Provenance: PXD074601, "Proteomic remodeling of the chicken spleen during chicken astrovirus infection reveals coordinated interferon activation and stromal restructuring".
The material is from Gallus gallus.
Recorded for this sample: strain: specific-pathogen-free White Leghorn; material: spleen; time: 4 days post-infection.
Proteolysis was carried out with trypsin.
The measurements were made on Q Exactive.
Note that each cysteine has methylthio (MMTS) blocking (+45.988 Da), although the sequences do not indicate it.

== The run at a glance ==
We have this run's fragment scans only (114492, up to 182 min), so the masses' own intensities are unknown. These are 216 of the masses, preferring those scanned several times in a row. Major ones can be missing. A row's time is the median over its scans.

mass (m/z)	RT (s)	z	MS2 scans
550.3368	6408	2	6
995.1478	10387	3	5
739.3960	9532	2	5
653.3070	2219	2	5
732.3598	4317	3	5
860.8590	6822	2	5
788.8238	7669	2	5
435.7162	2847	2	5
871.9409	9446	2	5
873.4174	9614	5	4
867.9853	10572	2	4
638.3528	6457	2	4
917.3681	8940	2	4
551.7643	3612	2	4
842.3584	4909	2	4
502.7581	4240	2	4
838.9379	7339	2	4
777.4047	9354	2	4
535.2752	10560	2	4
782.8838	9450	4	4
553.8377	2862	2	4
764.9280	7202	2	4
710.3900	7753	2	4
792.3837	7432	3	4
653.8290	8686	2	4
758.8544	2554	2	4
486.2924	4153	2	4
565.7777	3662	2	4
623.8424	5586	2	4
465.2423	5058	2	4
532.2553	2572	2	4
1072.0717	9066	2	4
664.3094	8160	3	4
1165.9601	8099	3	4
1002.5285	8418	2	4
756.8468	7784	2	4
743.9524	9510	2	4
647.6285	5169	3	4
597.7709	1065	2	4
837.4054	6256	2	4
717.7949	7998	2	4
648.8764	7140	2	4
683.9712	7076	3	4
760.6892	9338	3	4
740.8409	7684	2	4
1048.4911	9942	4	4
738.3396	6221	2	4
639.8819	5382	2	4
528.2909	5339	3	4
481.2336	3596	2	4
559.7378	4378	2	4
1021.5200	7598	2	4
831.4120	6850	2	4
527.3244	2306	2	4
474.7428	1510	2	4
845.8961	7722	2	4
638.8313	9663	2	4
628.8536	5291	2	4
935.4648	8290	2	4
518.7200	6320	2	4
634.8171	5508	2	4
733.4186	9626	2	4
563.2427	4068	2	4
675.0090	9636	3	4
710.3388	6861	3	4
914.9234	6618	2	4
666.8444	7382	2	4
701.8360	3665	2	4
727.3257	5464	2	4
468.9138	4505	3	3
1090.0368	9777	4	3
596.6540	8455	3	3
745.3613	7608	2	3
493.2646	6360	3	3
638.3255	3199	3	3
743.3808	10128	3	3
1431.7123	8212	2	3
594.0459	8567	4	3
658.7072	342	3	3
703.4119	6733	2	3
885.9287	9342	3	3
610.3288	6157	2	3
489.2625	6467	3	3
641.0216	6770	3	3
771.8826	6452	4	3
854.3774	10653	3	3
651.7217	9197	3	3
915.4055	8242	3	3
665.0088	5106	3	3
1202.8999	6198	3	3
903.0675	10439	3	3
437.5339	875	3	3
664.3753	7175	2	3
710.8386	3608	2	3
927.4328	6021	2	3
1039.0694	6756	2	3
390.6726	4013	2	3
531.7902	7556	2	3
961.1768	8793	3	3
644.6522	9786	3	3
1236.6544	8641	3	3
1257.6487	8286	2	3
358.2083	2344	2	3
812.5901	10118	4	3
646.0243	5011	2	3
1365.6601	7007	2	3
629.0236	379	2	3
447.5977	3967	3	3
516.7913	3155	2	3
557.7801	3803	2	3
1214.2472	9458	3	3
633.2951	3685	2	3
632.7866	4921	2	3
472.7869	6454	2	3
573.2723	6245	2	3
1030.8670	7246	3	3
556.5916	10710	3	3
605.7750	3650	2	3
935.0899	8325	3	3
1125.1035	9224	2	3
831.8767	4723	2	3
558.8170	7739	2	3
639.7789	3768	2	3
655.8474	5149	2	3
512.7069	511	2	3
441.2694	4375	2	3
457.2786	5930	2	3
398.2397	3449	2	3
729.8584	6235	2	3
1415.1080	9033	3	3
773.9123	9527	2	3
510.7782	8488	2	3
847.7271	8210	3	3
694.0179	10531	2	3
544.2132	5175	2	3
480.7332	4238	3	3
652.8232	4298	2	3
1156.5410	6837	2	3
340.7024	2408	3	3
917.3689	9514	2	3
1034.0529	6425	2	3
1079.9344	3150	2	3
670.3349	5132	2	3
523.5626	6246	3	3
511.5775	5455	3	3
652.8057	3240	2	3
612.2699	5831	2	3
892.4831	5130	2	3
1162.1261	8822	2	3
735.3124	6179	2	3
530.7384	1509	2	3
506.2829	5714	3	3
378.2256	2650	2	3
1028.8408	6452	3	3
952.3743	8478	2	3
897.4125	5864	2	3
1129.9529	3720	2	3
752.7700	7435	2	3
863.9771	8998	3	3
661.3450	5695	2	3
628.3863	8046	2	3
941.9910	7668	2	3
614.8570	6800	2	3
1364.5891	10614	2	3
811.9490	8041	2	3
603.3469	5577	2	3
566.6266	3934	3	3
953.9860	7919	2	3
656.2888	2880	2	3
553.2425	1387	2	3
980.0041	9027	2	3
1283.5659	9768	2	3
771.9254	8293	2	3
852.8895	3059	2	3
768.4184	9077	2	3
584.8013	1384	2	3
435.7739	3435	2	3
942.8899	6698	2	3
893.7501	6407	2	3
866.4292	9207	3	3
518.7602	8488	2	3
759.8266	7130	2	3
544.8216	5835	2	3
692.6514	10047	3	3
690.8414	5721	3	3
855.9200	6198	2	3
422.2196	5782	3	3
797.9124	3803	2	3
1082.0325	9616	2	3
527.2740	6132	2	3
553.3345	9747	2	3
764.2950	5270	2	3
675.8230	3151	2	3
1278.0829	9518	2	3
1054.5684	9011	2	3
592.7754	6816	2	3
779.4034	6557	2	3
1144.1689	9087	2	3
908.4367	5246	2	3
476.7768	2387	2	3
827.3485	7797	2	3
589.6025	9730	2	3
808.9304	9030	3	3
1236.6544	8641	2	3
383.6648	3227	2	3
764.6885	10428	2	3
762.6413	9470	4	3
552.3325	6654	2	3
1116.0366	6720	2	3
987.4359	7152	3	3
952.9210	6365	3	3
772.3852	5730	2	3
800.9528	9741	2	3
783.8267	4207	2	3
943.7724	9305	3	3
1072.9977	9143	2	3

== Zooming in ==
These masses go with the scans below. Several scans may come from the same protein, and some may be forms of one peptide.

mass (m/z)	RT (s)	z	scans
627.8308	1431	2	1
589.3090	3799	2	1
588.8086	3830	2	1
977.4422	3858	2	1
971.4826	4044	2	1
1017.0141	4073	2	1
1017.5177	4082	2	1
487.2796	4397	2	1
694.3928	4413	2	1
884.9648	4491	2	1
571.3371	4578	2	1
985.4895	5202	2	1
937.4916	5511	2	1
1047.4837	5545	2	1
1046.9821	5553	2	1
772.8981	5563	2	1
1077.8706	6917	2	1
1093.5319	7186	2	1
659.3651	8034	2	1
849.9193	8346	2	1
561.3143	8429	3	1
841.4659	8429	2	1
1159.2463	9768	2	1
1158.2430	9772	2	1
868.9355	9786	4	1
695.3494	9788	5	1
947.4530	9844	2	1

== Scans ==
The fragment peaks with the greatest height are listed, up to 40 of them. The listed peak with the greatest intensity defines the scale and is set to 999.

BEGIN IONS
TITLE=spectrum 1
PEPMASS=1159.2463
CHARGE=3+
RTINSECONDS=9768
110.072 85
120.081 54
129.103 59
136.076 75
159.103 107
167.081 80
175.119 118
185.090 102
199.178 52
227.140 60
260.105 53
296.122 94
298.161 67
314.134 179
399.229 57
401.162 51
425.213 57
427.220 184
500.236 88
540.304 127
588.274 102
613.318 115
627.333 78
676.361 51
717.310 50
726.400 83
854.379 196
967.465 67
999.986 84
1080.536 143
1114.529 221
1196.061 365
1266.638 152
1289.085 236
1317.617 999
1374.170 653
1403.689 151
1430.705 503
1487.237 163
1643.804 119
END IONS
Best candidate: VSPSEIILGWYATGHDITEHSVLIHEYYSR with an M+3 precursor
Assignment confidence: confident
Other contenders: none found
From: Eukaryotic translation initiation factor 3 subunit F (EIF3F, A0A8V0ZBR5)
Peaks accounted for: 1317.62: y(22)++, 1374.17: y(23)++, 1430.71: y(24)++, 1196.06: y(20)++, 1114.53: y(19)++, 854.38: y(6), 427.22: internal PSEI, 314.13: internal PSE, 1487.24: y(25)++, 1266.64: y(10), 1403.69: y(11), 1080.54: y(8), 540.30: internal PSEII, 1643.80: y(28)++, 175.12: y(1), 613.32: b(6), 185.09: internal SP, 588.27: y(4), 296.12: internal PSE-H2O, 500.24: b(5), 110.07: imm H, 999.99: y(16)++, 726.40: b(7), 167.08: internal SP-H2O, 136.08: imm Y, 967.47: y(7), 425.21: y(3), 401.16: internal SPSE, 717.31: y(5)

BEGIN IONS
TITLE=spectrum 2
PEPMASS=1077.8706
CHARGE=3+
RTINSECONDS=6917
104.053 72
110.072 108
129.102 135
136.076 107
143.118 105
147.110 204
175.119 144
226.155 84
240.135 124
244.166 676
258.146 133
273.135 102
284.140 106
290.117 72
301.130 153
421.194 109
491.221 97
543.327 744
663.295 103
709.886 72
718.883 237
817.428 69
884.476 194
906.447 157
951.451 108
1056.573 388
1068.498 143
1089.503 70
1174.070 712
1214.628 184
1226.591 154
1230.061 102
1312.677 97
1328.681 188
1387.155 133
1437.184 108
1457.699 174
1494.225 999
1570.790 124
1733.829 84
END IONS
Best candidate: no confident match

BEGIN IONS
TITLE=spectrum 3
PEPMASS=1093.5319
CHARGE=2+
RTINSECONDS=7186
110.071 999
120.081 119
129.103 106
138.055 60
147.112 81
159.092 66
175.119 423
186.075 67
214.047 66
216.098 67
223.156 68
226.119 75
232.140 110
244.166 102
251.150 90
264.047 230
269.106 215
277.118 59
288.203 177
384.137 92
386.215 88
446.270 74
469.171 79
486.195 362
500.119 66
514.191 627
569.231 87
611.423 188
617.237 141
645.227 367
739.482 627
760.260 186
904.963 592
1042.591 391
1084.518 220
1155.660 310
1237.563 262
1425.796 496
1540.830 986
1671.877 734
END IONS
Best candidate: CNLHMN(deam)GNVITSDQPILLR with an M+1 precursor
Assignment confidence: probable
Other contenders: none found
From: DNA polymerase delta interacting protein 3 (POLDIP3, Q5F4B6)
Peaks accounted for: 110.07: imm H, 1540.83: y(14), 1671.88: y(15), 514.19: b(4), 739.48: y(6), 904.96: y(16)++, 1425.80: y(13), 175.12: y(1), 1042.59: y(9), 645.23: b(5), 486.20: a(4), 1155.66: y(10), 264.05: b(2), 1084.52: parent-NH3++, 269.11: internal HM, 611.42: y(5), 760.26: b(6), 288.20: y(2), 617.24: a(5), 251.15: internal LH, 226.12: internal QP, 223.16: internal LH-CO

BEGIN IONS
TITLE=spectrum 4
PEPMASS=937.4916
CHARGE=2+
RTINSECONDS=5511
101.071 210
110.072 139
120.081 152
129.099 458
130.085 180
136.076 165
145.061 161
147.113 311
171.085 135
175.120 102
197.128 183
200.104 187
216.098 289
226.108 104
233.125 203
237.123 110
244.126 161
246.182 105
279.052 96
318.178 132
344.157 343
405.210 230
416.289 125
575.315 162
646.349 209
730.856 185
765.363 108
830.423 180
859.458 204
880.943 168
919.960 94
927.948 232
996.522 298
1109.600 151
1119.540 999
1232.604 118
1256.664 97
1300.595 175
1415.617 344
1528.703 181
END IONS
Best candidate: ITTTNSFLHNVAGLSGNK
Assignment confidence: confident
Other contenders: none found
From: DNA polymerase delta interacting protein 3 (POLDIP3, Q5F4B6)
Peaks accounted for: 147.11: y(1), 996.52: y(10), 405.21: y(4), 646.35: y(7), 859.46: y(9), 197.13: b(2)-H2O, 130.09: y(1)-NH3, 830.42: y(16)++, 880.94: y(17)++, 575.32: y(6), 244.13: y(2)-NH3, 120.08: imm F, 1109.60: y(11), 110.07: imm H, 318.18: y(3), 765.36: b(7), 1256.66: y(12)
Probably co-isolated: SGAQLDSCEFKEDGLVK (2+), giving 145.06: b(2), 216.10: b(3), 246.18: y(2), 344.16: b(4), 1415.62: y(12), 1528.70: y(13)

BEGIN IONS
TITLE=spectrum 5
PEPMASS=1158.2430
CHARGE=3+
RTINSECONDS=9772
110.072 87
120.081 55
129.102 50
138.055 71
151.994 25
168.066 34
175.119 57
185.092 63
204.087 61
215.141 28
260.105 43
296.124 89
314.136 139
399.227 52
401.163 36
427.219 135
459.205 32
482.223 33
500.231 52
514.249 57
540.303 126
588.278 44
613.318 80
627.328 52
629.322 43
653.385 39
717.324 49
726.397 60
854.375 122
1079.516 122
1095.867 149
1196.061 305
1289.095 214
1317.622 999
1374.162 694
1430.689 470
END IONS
Best candidate: VSPSEIILGWYATGHDITEHSVLIHEYYSR
Assignment confidence: probable
Other contenders: none found
From: Eukaryotic translation initiation factor 3 subunit F (EIF3F, A0A8V0ZBR5)
Peaks accounted for: 1317.62: y(22)++, 1374.16: y(23)++, 1430.69: y(24)++, 1196.06: y(20)++, 1289.10: y(21)++, 314.14: internal PSE, 427.22: internal PSEI, 540.30: internal PSEII, 854.38: y(6), 296.12: internal PSE-H2O, 110.07: imm H, 613.32: b(6), 185.09: internal SP, 726.40: b(7), 175.12: y(1), 500.23: b(5), 717.32: y(5), 588.28: y(4), 653.39: internal PSEIIL, 401.16: internal SPSE, 482.22: b(5)-H2O, 459.21: internal DITE

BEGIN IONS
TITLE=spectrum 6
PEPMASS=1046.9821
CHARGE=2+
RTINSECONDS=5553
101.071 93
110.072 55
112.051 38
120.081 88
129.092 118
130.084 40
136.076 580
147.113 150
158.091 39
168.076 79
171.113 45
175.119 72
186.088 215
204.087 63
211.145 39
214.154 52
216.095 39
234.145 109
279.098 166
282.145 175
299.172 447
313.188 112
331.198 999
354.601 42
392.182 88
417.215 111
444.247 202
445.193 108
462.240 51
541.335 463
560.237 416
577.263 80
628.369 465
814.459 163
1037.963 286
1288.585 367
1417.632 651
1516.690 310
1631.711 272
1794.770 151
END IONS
Best candidate: QGLYDVEDDDESVSPLPSK
Assignment confidence: confident
Other contenders: none found
From: DNA polymerase delta interacting protein 3 (POLDIP3, Q5F4B6)
Peaks accounted for: 331.20: y(3), 1417.63: y(13), 136.08: imm Y, 628.37: y(6), 541.34: y(5), 299.17: b(3), 560.24: b(5)-NH3, 1288.59: y(12), 1516.69: y(14), 1037.96: parent-H2O++, 1631.71: y(15), 186.09: b(2), 282.15: b(3)-NH3, 279.10: internal YD, 814.46: y(8), 1794.77: y(16), 147.11: y(1), 313.19: y(3)-H2O, 234.15: y(2), 101.07: a(1), 392.18: internal LYD, 577.26: b(5), 168.08: b(2)-H2O, 462.24: b(4), 171.11: internal GL, 130.08: y(1)-NH3, 158.09: a(2), 211.15: internal PL

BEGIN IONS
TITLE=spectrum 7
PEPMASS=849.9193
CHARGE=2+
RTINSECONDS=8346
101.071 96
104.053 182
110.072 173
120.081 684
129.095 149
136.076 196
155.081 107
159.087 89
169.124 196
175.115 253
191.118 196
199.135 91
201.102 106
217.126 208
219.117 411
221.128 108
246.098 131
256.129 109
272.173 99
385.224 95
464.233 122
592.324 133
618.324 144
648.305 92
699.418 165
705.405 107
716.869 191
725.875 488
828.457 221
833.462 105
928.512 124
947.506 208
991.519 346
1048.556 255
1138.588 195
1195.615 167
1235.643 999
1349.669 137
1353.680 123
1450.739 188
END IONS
Best candidate: FAMNPFYELNSPIR
Assignment confidence: confident
Other contenders: none found
From: Trafficking protein particle complex subunit 2 (TRAPPC2, Q5ZKP4)
Peaks accounted for: 1235.64: y(10), 120.08: imm F, 991.52: y(8), 828.46: y(7), 191.12: a(2), 136.08: imm Y, 1138.59: y(9), 104.05: imm M, 699.42: y(6), 618.32: y(10)++, 201.10: b(2)-H2O
Probably co-isolated: FTPGTFTNQIQAAFR (2+), giving 592.32: y(5), 705.41: y(6), 833.46: y(7), 947.51: y(8), 1048.56: y(9), 1195.62: y(10), 1450.74: y(13)

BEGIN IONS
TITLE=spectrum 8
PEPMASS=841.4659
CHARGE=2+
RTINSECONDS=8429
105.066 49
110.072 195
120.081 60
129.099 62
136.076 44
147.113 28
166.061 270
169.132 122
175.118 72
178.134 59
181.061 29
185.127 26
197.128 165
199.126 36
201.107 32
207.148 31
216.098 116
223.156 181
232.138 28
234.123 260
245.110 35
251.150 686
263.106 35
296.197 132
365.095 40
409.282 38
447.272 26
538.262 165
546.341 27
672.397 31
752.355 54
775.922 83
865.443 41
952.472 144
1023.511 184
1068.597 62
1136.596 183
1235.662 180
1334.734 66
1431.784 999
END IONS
Best candidate: LHPVVLASIVDSFER
Assignment confidence: confident
Other contenders: none found
From: Eukaryotic translation initiation factor 3 subunit F (EIF3F, A0A8V0ZBR5)
Peaks accounted for: 1431.78: y(13), 251.15: b(2), 110.07: imm H, 1023.51: y(9), 1136.60: y(10), 223.16: a(2), 1235.66: y(11), 538.26: y(4), 197.13: internal PV, 952.47: y(8), 296.20: internal PVV, 169.13: internal PV-CO, 775.92: y(14)-H2O++, 175.12: y(1), 1334.73: y(12), 120.08: imm F, 752.36: y(6), 865.44: y(7), 409.28: internal PVVL, 546.34: b(5), 447.27: b(4), 185.13: internal LA

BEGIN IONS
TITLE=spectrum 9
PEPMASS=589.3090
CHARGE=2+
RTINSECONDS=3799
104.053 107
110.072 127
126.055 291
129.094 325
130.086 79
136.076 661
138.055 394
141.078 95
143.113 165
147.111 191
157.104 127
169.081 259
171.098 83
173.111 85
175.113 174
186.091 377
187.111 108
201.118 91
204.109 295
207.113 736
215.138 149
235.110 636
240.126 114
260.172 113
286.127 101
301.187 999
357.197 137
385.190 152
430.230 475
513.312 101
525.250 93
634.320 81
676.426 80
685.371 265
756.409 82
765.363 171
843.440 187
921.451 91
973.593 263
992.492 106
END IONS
Best candidate: AYVSAPMGVPGK with an M+1 precursor
Assignment confidence: confident
Other contenders: none found
From: Eukaryotic translation initiation factor 3 subunit F (EIF3F, A0A8V0ZBR5)
Peaks accounted for: 301.19: y(3), 207.11: a(2), 136.08: imm Y, 235.11: b(2), 685.37: y(7), 147.11: y(1), 843.44: y(9), 385.19: internal PMGV, 104.05: imm M, 756.41: y(8), 130.09: y(1)-NH3

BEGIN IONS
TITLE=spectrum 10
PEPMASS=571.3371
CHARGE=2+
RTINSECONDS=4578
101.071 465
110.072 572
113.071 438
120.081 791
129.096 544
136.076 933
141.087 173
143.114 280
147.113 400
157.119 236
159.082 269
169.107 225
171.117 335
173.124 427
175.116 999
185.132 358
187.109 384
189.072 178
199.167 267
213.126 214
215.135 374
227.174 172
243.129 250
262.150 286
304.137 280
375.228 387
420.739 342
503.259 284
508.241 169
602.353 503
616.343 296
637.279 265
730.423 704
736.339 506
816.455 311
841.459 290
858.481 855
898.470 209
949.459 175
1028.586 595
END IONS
Best candidate: IGIQQNILSR
Assignment confidence: confident
Other contenders: none found
From: DNA polymerase delta interacting protein 3 (POLDIP3, Q5F4B6)
Peaks accounted for: 175.12: y(1), 858.48: y(7), 730.42: y(6), 1028.59: y(9), 602.35: y(5), 101.07: imm Q, 375.23: y(3), 420.74: y(7)-H2O++, 841.46: y(7)-NH3, 262.15: y(2)

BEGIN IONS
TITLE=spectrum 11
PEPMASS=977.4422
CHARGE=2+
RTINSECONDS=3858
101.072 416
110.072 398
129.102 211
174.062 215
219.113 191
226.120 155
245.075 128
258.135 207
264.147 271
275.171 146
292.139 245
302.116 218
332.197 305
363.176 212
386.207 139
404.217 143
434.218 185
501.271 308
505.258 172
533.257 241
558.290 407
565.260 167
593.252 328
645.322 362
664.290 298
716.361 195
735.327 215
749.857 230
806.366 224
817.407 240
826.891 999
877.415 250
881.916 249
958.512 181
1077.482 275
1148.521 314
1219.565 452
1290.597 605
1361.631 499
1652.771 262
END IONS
Best candidate: (ac)-MQPGHAAAAMETASGPQEK
Assignment confidence: confident
Other contenders: none found
From: Tyrosine--tRNA ligase (YARS, F1NJU7)
Peaks accounted for: 826.89: y(17)++, 1290.60: y(13), 1361.63: y(14), 1219.57: y(12), 101.07: imm Q, 558.29: y(5), 110.07: imm H, 645.32: y(6), 593.25: b(5), 1148.52: y(11), 501.27: y(4), 664.29: b(6), 1077.48: y(10), 1652.77: y(17), 877.42: b(9), 881.92: y(18)-H2O++, 292.14: internal PGH, 817.41: y(8), 749.86: y(15)++, 806.37: b(8), 302.12: b(2), 735.33: b(7), 363.18: internal PGHA, 129.10: y(1)-H2O, 716.36: y(7), 434.22: internal PGHAA, 565.26: a(5), 226.12: internal QP, 404.22: y(3), 386.21: y(3)-H2O

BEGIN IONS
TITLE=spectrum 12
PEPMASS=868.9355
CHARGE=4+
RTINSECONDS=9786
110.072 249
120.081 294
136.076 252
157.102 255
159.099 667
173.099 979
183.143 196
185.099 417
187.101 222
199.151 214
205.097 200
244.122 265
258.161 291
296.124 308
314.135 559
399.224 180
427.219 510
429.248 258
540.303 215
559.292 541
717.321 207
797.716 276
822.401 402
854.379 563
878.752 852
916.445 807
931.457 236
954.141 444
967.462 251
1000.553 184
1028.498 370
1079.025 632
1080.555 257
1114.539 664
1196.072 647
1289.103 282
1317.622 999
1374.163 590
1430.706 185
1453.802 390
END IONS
The same neutral mass as scan 5, at another charge and at about the same time. Shared peaks include that scan's y(5), y(6), y(20)++, y(21)++, y(22)++, y(23)++ and y(24)++.
Best candidate: VSPSEIILGWYATGHDITEHSVLIHEYYSR
Assignment confidence: probable
Other contenders: none found
From: Eukaryotic translation initiation factor 3 subunit F (EIF3F, A0A8V0ZBR5)
Peaks accounted for: 1317.62: y(22)++, 878.75: y(22)+++, 916.45: y(23)+++, 1114.54: y(19)++, 1196.07: y(20)++, 1079.03: y(18)++, 1374.16: y(23)++, 854.38: y(6), 314.14: internal PSE, 427.22: internal PSEI, 954.14: y(24)+++, 1028.50: y(17)++, 296.12: internal PSE-H2O, 1289.10: y(21)++, 797.72: y(20)+++, 1080.56: y(8), 136.08: imm Y, 967.46: y(7), 110.07: imm H, 931.46: y(15)++, 540.30: internal PSEII, 717.32: y(5), 1430.71: y(24)++

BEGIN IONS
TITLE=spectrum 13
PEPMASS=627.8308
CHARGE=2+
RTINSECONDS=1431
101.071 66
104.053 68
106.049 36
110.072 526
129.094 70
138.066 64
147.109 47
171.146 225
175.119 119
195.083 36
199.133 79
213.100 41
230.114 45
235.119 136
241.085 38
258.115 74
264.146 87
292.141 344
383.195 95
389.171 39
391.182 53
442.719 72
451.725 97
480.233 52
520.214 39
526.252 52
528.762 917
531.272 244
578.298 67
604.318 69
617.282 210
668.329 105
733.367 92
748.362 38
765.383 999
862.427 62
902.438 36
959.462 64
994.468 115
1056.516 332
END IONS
Best candidate: VVPGHPHPAGMR
Assignment confidence: confident
Other contenders: none found
From: DNA polymerase delta interacting protein 3 (POLDIP3, Q5F4B6)
Peaks accounted for: 765.38: y(7), 528.76: y(10)++, 110.07: imm H, 292.14: internal PGH, 1056.52: y(10), 531.27: y(5), 235.12: internal HP, 175.12: y(1), 668.33: y(6), 451.73: y(8)++, 383.20: y(7)++, 104.05: imm M, 578.30: y(11)++, 959.46: y(9), 526.25: internal PGHPH, 480.23: y(9)++, 748.36: y(7)-NH3, 902.44: y(8)

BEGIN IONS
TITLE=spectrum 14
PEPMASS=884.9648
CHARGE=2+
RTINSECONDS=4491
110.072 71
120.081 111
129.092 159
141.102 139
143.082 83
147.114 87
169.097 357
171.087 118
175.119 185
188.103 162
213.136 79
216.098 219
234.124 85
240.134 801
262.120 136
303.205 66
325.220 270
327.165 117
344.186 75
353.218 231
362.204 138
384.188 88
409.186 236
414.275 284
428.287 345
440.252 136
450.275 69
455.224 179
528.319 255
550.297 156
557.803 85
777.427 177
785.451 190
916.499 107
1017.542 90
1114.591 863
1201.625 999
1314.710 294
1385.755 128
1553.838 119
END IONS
Best candidate: NTPAAISPTMGTVNPAVK
Assignment confidence: confident
Other contenders: none found
From: DNA polymerase delta interacting protein 3 (POLDIP3, Q5F4B6)
Peaks accounted for: 1201.63: y(12), 1114.59: y(11), 240.13: internal PAA, 169.10: internal PA, 1314.71: y(13), 414.28: y(4), 528.32: y(5), 353.22: internal PAAI, 216.10: b(2), 785.45: y(8), 455.22: b(5), 777.43: y(16)++, 188.10: a(2), 550.30: b(6)-H2O, 141.10: internal PA-CO, 440.25: internal PAAIS, 1385.76: y(14), 1553.84: y(16), 916.50: y(9), 1017.54: y(10), 384.19: b(4), 147.11: y(1), 557.80: y(11)++, 143.08: internal AA

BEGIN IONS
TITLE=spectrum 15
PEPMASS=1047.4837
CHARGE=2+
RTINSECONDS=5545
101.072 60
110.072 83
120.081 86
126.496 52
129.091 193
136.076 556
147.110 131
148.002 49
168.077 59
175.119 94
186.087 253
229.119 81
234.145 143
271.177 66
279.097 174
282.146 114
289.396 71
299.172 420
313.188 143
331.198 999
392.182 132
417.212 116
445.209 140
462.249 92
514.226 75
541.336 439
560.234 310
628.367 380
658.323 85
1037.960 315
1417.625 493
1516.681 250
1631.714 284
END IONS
Best candidate: QGLYDVEDDDESVSPLPSK with an M+1 precursor
Assignment confidence: confident
Other contenders: none found
From: DNA polymerase delta interacting protein 3 (POLDIP3, Q5F4B6)
Peaks accounted for: 331.20: y(3), 136.08: imm Y, 1417.63: y(13), 541.34: y(5), 299.17: b(3), 628.37: y(6), 1037.96: parent-H2O++, 560.23: b(5)-NH3, 1631.71: y(15), 186.09: b(2), 1516.68: y(14), 279.10: internal YD, 234.15: y(2), 313.19: y(3)-H2O, 445.21: b(4)-NH3, 392.18: internal LYD, 282.15: b(3)-NH3, 658.32: b(6)-H2O, 229.12: internal VE, 271.18: a(3), 101.07: a(1), 168.08: b(2)-H2O

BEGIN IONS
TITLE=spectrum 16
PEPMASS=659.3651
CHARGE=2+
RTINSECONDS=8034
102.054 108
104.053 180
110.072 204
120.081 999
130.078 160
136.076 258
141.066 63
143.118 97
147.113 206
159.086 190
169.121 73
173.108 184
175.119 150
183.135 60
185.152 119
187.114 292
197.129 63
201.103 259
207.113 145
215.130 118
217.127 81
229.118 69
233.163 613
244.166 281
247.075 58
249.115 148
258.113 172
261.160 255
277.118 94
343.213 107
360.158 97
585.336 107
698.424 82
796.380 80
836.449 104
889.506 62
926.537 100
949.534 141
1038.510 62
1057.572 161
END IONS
Best candidate: FLMDLINQVPK
Assignment confidence: confident
Other contenders: none found
From: Eukaryotic translation initiation factor 3 subunit F (EIF3F, A0A8V0ZBR5)
Peaks accounted for: 120.08: imm F, 233.16: a(2), 244.17: y(2), 261.16: b(2), 147.11: y(1), 104.05: imm M, 1057.57: y(9), 585.34: y(5), 926.54: y(8), 360.16: internal LMD, 698.42: y(6), 229.12: internal DL, 197.13: internal VP, 247.08: internal MD

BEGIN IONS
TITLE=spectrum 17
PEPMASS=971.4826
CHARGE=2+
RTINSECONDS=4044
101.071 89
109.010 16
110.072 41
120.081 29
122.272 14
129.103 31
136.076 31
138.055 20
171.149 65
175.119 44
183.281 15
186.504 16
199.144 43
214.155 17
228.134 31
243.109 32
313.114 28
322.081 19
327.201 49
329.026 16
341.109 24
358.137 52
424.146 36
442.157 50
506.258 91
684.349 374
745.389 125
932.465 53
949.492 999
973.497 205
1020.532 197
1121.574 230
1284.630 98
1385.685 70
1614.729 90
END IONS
Best candidate: VVQNDTYTAPPAPPSPMR with an M+1 precursor
Assignment confidence: confident
Other contenders: none found
From: DNA polymerase delta interacting protein 3 (POLDIP3, Q5F4B6)
Peaks accounted for: 949.49: y(9), 684.35: y(6), 1121.57: y(11), 1020.53: y(10), 1284.63: y(12), 101.07: imm Q, 1385.69: y(13), 171.15: a(2), 932.47: y(9)-NH3, 358.14: internal QND, 327.20: b(3), 175.12: y(1), 199.14: b(2), 243.11: internal QN, 136.08: imm Y, 228.13: internal VQ

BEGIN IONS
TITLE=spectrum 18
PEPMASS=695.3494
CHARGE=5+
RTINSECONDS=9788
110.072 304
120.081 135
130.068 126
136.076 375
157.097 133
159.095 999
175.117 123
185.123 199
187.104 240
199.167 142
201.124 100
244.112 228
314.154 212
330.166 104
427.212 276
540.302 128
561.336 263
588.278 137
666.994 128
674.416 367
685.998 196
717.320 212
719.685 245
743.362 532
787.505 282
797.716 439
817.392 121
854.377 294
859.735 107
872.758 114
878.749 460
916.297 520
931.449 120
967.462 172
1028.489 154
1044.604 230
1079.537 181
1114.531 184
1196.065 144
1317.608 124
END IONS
The same neutral mass as scan 12, in a different charge state and at about the same time. Recurring here: that scan's y(7), y(15)++, y(17)++, y(19)++, y(20)++, y(20)+++, y(22)++ and y(22)+++.
Best candidate: VSPSEIILGWYATGHDITEHSVLIHEYYSR
Assignment confidence: confident
Other contenders: none found
From: Eukaryotic translation initiation factor 3 subunit F (EIF3F, A0A8V0ZBR5)
Peaks accounted for: 743.36: y(19)+++, 878.75: y(22)+++, 797.72: y(20)+++, 136.08: imm Y, 110.07: imm H, 854.38: y(6), 719.69: y(18)+++, 187.10: b(2), 717.32: y(5), 686.00: y(17)+++, 1114.53: y(19)++, 967.46: y(7), 1028.49: y(17)++, 1196.07: y(20)++, 588.28: y(4), 666.99: y(16)+++, 540.30: internal PSEII, 1317.61: y(22)++, 175.12: y(1), 817.39: y(13)++, 931.45: y(15)++, 859.74: y(21)+++, 330.17: internal SEI

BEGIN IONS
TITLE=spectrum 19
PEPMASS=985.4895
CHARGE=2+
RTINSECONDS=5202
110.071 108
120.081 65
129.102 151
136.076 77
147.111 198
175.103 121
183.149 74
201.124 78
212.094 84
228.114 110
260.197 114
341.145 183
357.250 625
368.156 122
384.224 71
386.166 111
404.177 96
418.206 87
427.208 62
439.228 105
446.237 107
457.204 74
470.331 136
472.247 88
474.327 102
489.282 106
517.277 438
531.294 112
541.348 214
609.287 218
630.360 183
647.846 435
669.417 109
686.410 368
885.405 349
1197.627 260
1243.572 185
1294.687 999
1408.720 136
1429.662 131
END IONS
Best candidate: SSASAASNPPAEVDPDTILK
Assignment confidence: probable
Other contenders: none found
From: DNA polymerase delta interacting protein 3 (POLDIP3, Q5F4B6)
Peaks accounted for: 1294.69: y(12), 647.85: y(12)++, 686.41: y(6), 1197.63: y(11), 609.29: internal PPAEVD, 147.11: y(1), 129.10: y(1)-H2O, 1408.72: y(13), 260.20: y(2), 386.17: b(5)-H2O, 474.33: y(4), 404.18: b(5), 457.20: b(6)-H2O

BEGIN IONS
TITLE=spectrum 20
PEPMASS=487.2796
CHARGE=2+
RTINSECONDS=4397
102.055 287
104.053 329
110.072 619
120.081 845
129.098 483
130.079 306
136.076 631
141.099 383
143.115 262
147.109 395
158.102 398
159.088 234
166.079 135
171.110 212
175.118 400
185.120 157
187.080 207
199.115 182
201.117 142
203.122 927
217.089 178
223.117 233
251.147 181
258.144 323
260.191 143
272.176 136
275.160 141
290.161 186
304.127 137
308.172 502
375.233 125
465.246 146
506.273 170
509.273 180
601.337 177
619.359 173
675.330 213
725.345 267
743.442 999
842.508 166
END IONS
Best candidate: MVGGILVER
Assignment confidence: probable
Other contenders: none found
From: Prefoldin subunit 2 (LOC776719, A0A8V1AAC8)
Peaks accounted for: 743.44: y(7), 203.12: a(2), 175.12: y(1), 104.05: imm M, 102.06: imm E, 842.51: y(8)

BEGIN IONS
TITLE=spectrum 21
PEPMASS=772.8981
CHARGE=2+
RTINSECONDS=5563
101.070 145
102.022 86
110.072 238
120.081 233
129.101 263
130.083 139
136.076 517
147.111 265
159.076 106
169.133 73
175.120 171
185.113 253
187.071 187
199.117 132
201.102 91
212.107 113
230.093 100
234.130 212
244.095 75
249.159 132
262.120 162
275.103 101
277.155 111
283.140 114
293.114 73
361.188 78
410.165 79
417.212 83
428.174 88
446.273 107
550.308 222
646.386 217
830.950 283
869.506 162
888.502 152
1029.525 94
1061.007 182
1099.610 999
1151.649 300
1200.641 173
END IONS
Best candidate: GEGTTPNLESITIGR
Assignment confidence: confident
Other contenders: none found
From: ADP-ribosyl cyclase/cyclic ADP-ribose hydrolase (BST1, A0A8V0Y5N7)
Peaks accounted for: 1099.61: y(10), 550.31: y(10)++, 646.39: y(6), 187.07: b(2), 1200.64: y(11), 175.12: y(1), 888.50: y(8), 446.27: y(4), 159.08: a(2), 428.17: b(5)-H2O, 244.10: b(3)

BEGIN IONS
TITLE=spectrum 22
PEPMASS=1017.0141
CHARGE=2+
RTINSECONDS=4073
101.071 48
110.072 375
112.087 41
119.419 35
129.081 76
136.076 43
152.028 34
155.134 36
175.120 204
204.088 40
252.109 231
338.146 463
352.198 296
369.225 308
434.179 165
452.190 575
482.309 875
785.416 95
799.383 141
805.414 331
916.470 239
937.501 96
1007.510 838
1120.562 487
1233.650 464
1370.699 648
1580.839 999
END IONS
Best candidate: EAHNPIHLTVDTSLQNSR with an M+1 precursor
Assignment confidence: probable
Other contenders: none found
From: Eukaryotic translation initiation factor 3 subunit F (EIF3F, A0A8V0ZBR5)
Peaks accounted for: 1580.84: y(14), 1007.51: parent-H2O++, 1370.70: y(12), 452.19: b(4), 1120.56: y(10), 1233.65: y(11), 338.15: b(3), 110.07: imm H, 805.41: y(7), 352.20: internal HLT, 916.47: y(16)++, 252.11: internal HN, 175.12: y(1), 434.18: b(4)-H2O, 799.38: b(7), 101.07: imm Q, 112.09: imm R-NH3

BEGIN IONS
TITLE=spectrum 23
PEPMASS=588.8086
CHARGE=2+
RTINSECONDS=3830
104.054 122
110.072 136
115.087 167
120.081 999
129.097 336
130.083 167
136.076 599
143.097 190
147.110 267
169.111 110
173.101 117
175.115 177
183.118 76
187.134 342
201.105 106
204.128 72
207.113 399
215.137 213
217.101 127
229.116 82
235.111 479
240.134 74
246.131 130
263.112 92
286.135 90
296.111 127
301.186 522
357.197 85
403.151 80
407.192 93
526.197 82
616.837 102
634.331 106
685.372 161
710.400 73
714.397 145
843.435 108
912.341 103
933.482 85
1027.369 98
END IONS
Best candidate: AYVSAPMGVPGK
Assignment confidence: possible
Other contenders: none found
From: Eukaryotic translation initiation factor 3 subunit F (EIF3F, A0A8V0ZBR5), if the peptide is right
Peaks accounted for: 136.08: imm Y, 301.19: y(3), 235.11: b(2), 207.11: a(2), 147.11: y(1), 685.37: y(7), 217.10: b(2)-H2O, 104.05: imm M, 843.44: y(9)

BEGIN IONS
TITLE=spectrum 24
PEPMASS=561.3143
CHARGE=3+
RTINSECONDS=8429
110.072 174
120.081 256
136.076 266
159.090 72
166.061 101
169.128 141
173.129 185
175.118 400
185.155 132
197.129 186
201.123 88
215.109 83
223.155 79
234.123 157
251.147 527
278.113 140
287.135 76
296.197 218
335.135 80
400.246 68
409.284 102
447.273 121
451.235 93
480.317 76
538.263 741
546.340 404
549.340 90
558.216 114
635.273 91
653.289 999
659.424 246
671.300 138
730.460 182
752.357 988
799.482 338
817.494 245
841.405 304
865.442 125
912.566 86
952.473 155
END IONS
The same neutral mass as scan 8, in a different charge state and at about the same time. Shared peaks include scan 8's b(2), b(4), b(5), y(1), y(4), y(6), y(7) and y(8).
Best candidate: LHPVVLASIVDSFER
Assignment confidence: confident
Other contenders: none found
From: Eukaryotic translation initiation factor 3 subunit F (EIF3F, A0A8V0ZBR5)
Peaks accounted for: 653.29: y(5), 752.36: y(6), 538.26: y(4), 251.15: b(2), 546.34: b(5), 175.12: y(1), 799.48: b(8)-H2O, 120.08: imm F, 659.42: b(6), 817.49: b(8), 296.20: internal PVV, 197.13: internal PV, 173.13: internal SI-CO, 730.46: b(7), 110.07: imm H, 952.47: y(8), 865.44: y(7), 447.27: b(4), 409.28: internal PVVL, 451.24: y(3), 635.27: y(5)-H2O, 201.12: internal SI, 912.57: b(9)-H2O, 223.16: a(2), 287.14: y(2)-NH3, 480.32: internal PVVLA, 400.25: b(8)-H2O++

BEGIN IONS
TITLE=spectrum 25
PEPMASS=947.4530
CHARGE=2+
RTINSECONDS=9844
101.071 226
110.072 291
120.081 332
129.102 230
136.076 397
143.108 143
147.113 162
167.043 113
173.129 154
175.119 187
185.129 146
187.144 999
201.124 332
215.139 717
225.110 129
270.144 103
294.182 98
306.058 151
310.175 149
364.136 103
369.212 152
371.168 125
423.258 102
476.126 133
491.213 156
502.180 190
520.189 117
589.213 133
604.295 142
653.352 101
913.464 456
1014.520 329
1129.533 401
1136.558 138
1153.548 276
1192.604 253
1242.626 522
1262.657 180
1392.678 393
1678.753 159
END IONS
Best candidate: TICSSILDTPYTEIYK with an M+1 precursor
Assignment confidence: probable
Other contenders: none found
From: Phospholipase A2 (B8QN52)
Peaks accounted for: 187.14: a(2), 215.14: b(2), 1242.63: y(10), 913.46: y(7), 1129.53: y(9), 136.08: imm Y, 201.12: internal SI, 1014.52: y(8), 129.10: y(1)-H2O, 147.11: y(1), 1678.75: y(14), 491.21: internal PYTE, 173.13: internal SI-CO, 310.18: y(2), 604.30: internal PYTEI, 520.19: b(5)-H2O, 364.14: b(3), 423.26: y(3), 653.35: y(5)

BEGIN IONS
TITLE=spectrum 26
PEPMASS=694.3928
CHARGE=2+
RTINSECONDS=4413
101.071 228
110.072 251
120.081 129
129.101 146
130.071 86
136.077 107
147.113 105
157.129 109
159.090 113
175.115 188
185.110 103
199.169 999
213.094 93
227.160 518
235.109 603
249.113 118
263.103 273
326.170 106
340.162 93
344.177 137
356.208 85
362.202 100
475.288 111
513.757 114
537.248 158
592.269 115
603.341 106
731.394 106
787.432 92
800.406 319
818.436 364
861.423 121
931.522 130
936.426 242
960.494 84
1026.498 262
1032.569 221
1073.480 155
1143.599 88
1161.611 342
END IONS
Best candidate: IIETLSQQLQSK
Assignment confidence: confident
Other contenders: none found
From: Prefoldin subunit 2 (LOC776719, A0A8V1AAC8)
Peaks accounted for: 818.44: y(7), 1161.61: y(10), 101.07: imm Q, 1032.57: y(9), 129.10: y(1)-H2O, 931.52: y(8), 475.29: y(4), 603.34: y(5), 147.11: y(1), 362.20: y(3), 1143.60: y(10)-H2O

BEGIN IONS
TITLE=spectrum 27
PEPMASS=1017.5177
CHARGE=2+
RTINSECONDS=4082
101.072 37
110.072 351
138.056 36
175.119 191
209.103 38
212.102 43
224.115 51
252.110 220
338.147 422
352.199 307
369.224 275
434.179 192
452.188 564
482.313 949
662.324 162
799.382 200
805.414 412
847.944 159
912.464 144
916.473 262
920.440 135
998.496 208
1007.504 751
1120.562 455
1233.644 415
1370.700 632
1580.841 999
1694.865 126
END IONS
Best candidate: EAHNPIHLTVDTSLQNSR with an M+2 precursor
Assignment confidence: confident
Other contenders: none found
From: Eukaryotic translation initiation factor 3 subunit F (EIF3F, A0A8V0ZBR5)
Peaks accounted for: 1580.84: y(14), 1007.50: parent-H2O++, 1370.70: y(12), 452.19: b(4), 1120.56: y(10), 338.15: b(3), 1233.64: y(11), 805.41: y(7), 110.07: imm H, 352.20: internal HLT, 916.47: y(16)++, 252.11: internal HN, 799.38: b(7), 434.18: b(4)-H2O, 175.12: y(1), 662.32: b(6), 847.94: y(15)++, 912.46: b(8), 920.44: y(8), 1694.87: y(15), 224.12: internal HN-CO, 212.10: internal NP, 209.10: internal AH, 101.07: imm Q

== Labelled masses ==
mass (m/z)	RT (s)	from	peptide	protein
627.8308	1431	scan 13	VVPGHPHPAGMR	POLDIP3
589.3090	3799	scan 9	AYVSAPMGVPGK with an M+1 precursor	EIF3F
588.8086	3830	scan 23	AYVSAPMGVPGK (uncertain)	EIF3F, if the peptide is right
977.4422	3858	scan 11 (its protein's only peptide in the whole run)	(ac)-MQPGHAAAAMETASGPQEK	YARS (rests on one peptide)
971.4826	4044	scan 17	VVQNDTYTAPPAPPSPMR with an M+1 precursor	POLDIP3
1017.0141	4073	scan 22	EAHNPIHLTVDTSLQNSR with an M+1 precursor	EIF3F
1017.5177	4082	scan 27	EAHNPIHLTVDTSLQNSR with an M+2 precursor	EIF3F
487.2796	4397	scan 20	MVGGILVER	Prefoldin subunit 2 (A0A8V1AAC8)
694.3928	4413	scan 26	IIETLSQQLQSK	Prefoldin subunit 2 (A0A8V1AAC8)
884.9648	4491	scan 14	NTPAAISPTMGTVNPAVK	POLDIP3
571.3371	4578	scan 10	IGIQQNILSR	POLDIP3
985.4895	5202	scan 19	SSASAASNPPAEVDPDTILK	POLDIP3
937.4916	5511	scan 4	ITTTNSFLHNVAGLSGNK	POLDIP3
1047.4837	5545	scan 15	QGLYDVEDDDESVSPLPSK with an M+1 precursor	POLDIP3
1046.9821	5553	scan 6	QGLYDVEDDDESVSPLPSK	POLDIP3
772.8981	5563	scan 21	GEGTTPNLESITIGR	BST1
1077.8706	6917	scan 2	unknown	-
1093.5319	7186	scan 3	CNLHMN(deam)GNVITSDQPILLR with an M+1 precursor	POLDIP3
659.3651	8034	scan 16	FLMDLINQVPK	EIF3F
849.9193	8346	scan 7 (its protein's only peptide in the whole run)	FAMNPFYELNSPIR	TRAPPC2 (rests on one peptide)
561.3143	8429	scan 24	LHPVVLASIVDSFER	EIF3F
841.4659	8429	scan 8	LHPVVLASIVDSFER	EIF3F
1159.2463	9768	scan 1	VSPSEIILGWYATGHDITEHSVLIHEYYSR with an M+3 precursor	EIF3F
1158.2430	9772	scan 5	VSPSEIILGWYATGHDITEHSVLIHEYYSR	EIF3F
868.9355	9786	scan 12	VSPSEIILGWYATGHDITEHSVLIHEYYSR	EIF3F
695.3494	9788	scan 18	VSPSEIILGWYATGHDITEHSVLIHEYYSR	EIF3F
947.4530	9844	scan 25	TICSSILDTPYTEIYK with an M+1 precursor	Phospholipase A2 (B8QN52)

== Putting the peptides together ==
- Scans 1, 5, 8, 9, 12, 16, 18, 22, 24 and 27: 5 peptides of Eukaryotic translation initiation factor 3 subunit F (EIF3F, A0A8V0ZBR5). These scans cover residues 69-83, 138-185, 190-201 and 282-292 of its 332 residues. Scan 23 may belong here too.
- Scans 3, 4, 6, 10, 13, 14, 15, 17 and 19: 8 peptides of DNA polymerase delta interacting protein 3 (POLDIP3, Q5F4B6). These scans cover residues 34-43, 126-143, 154-165, 176-194, 198-215, 227-244, 344-362 and 378-397 of its 418 residues.
- Scans 20 and 26: 2 peptides of Prefoldin subunit 2 (LOC776719, A0A8V1AAC8). These scans cover residues 71-79 and 98-109 of its 706 residues.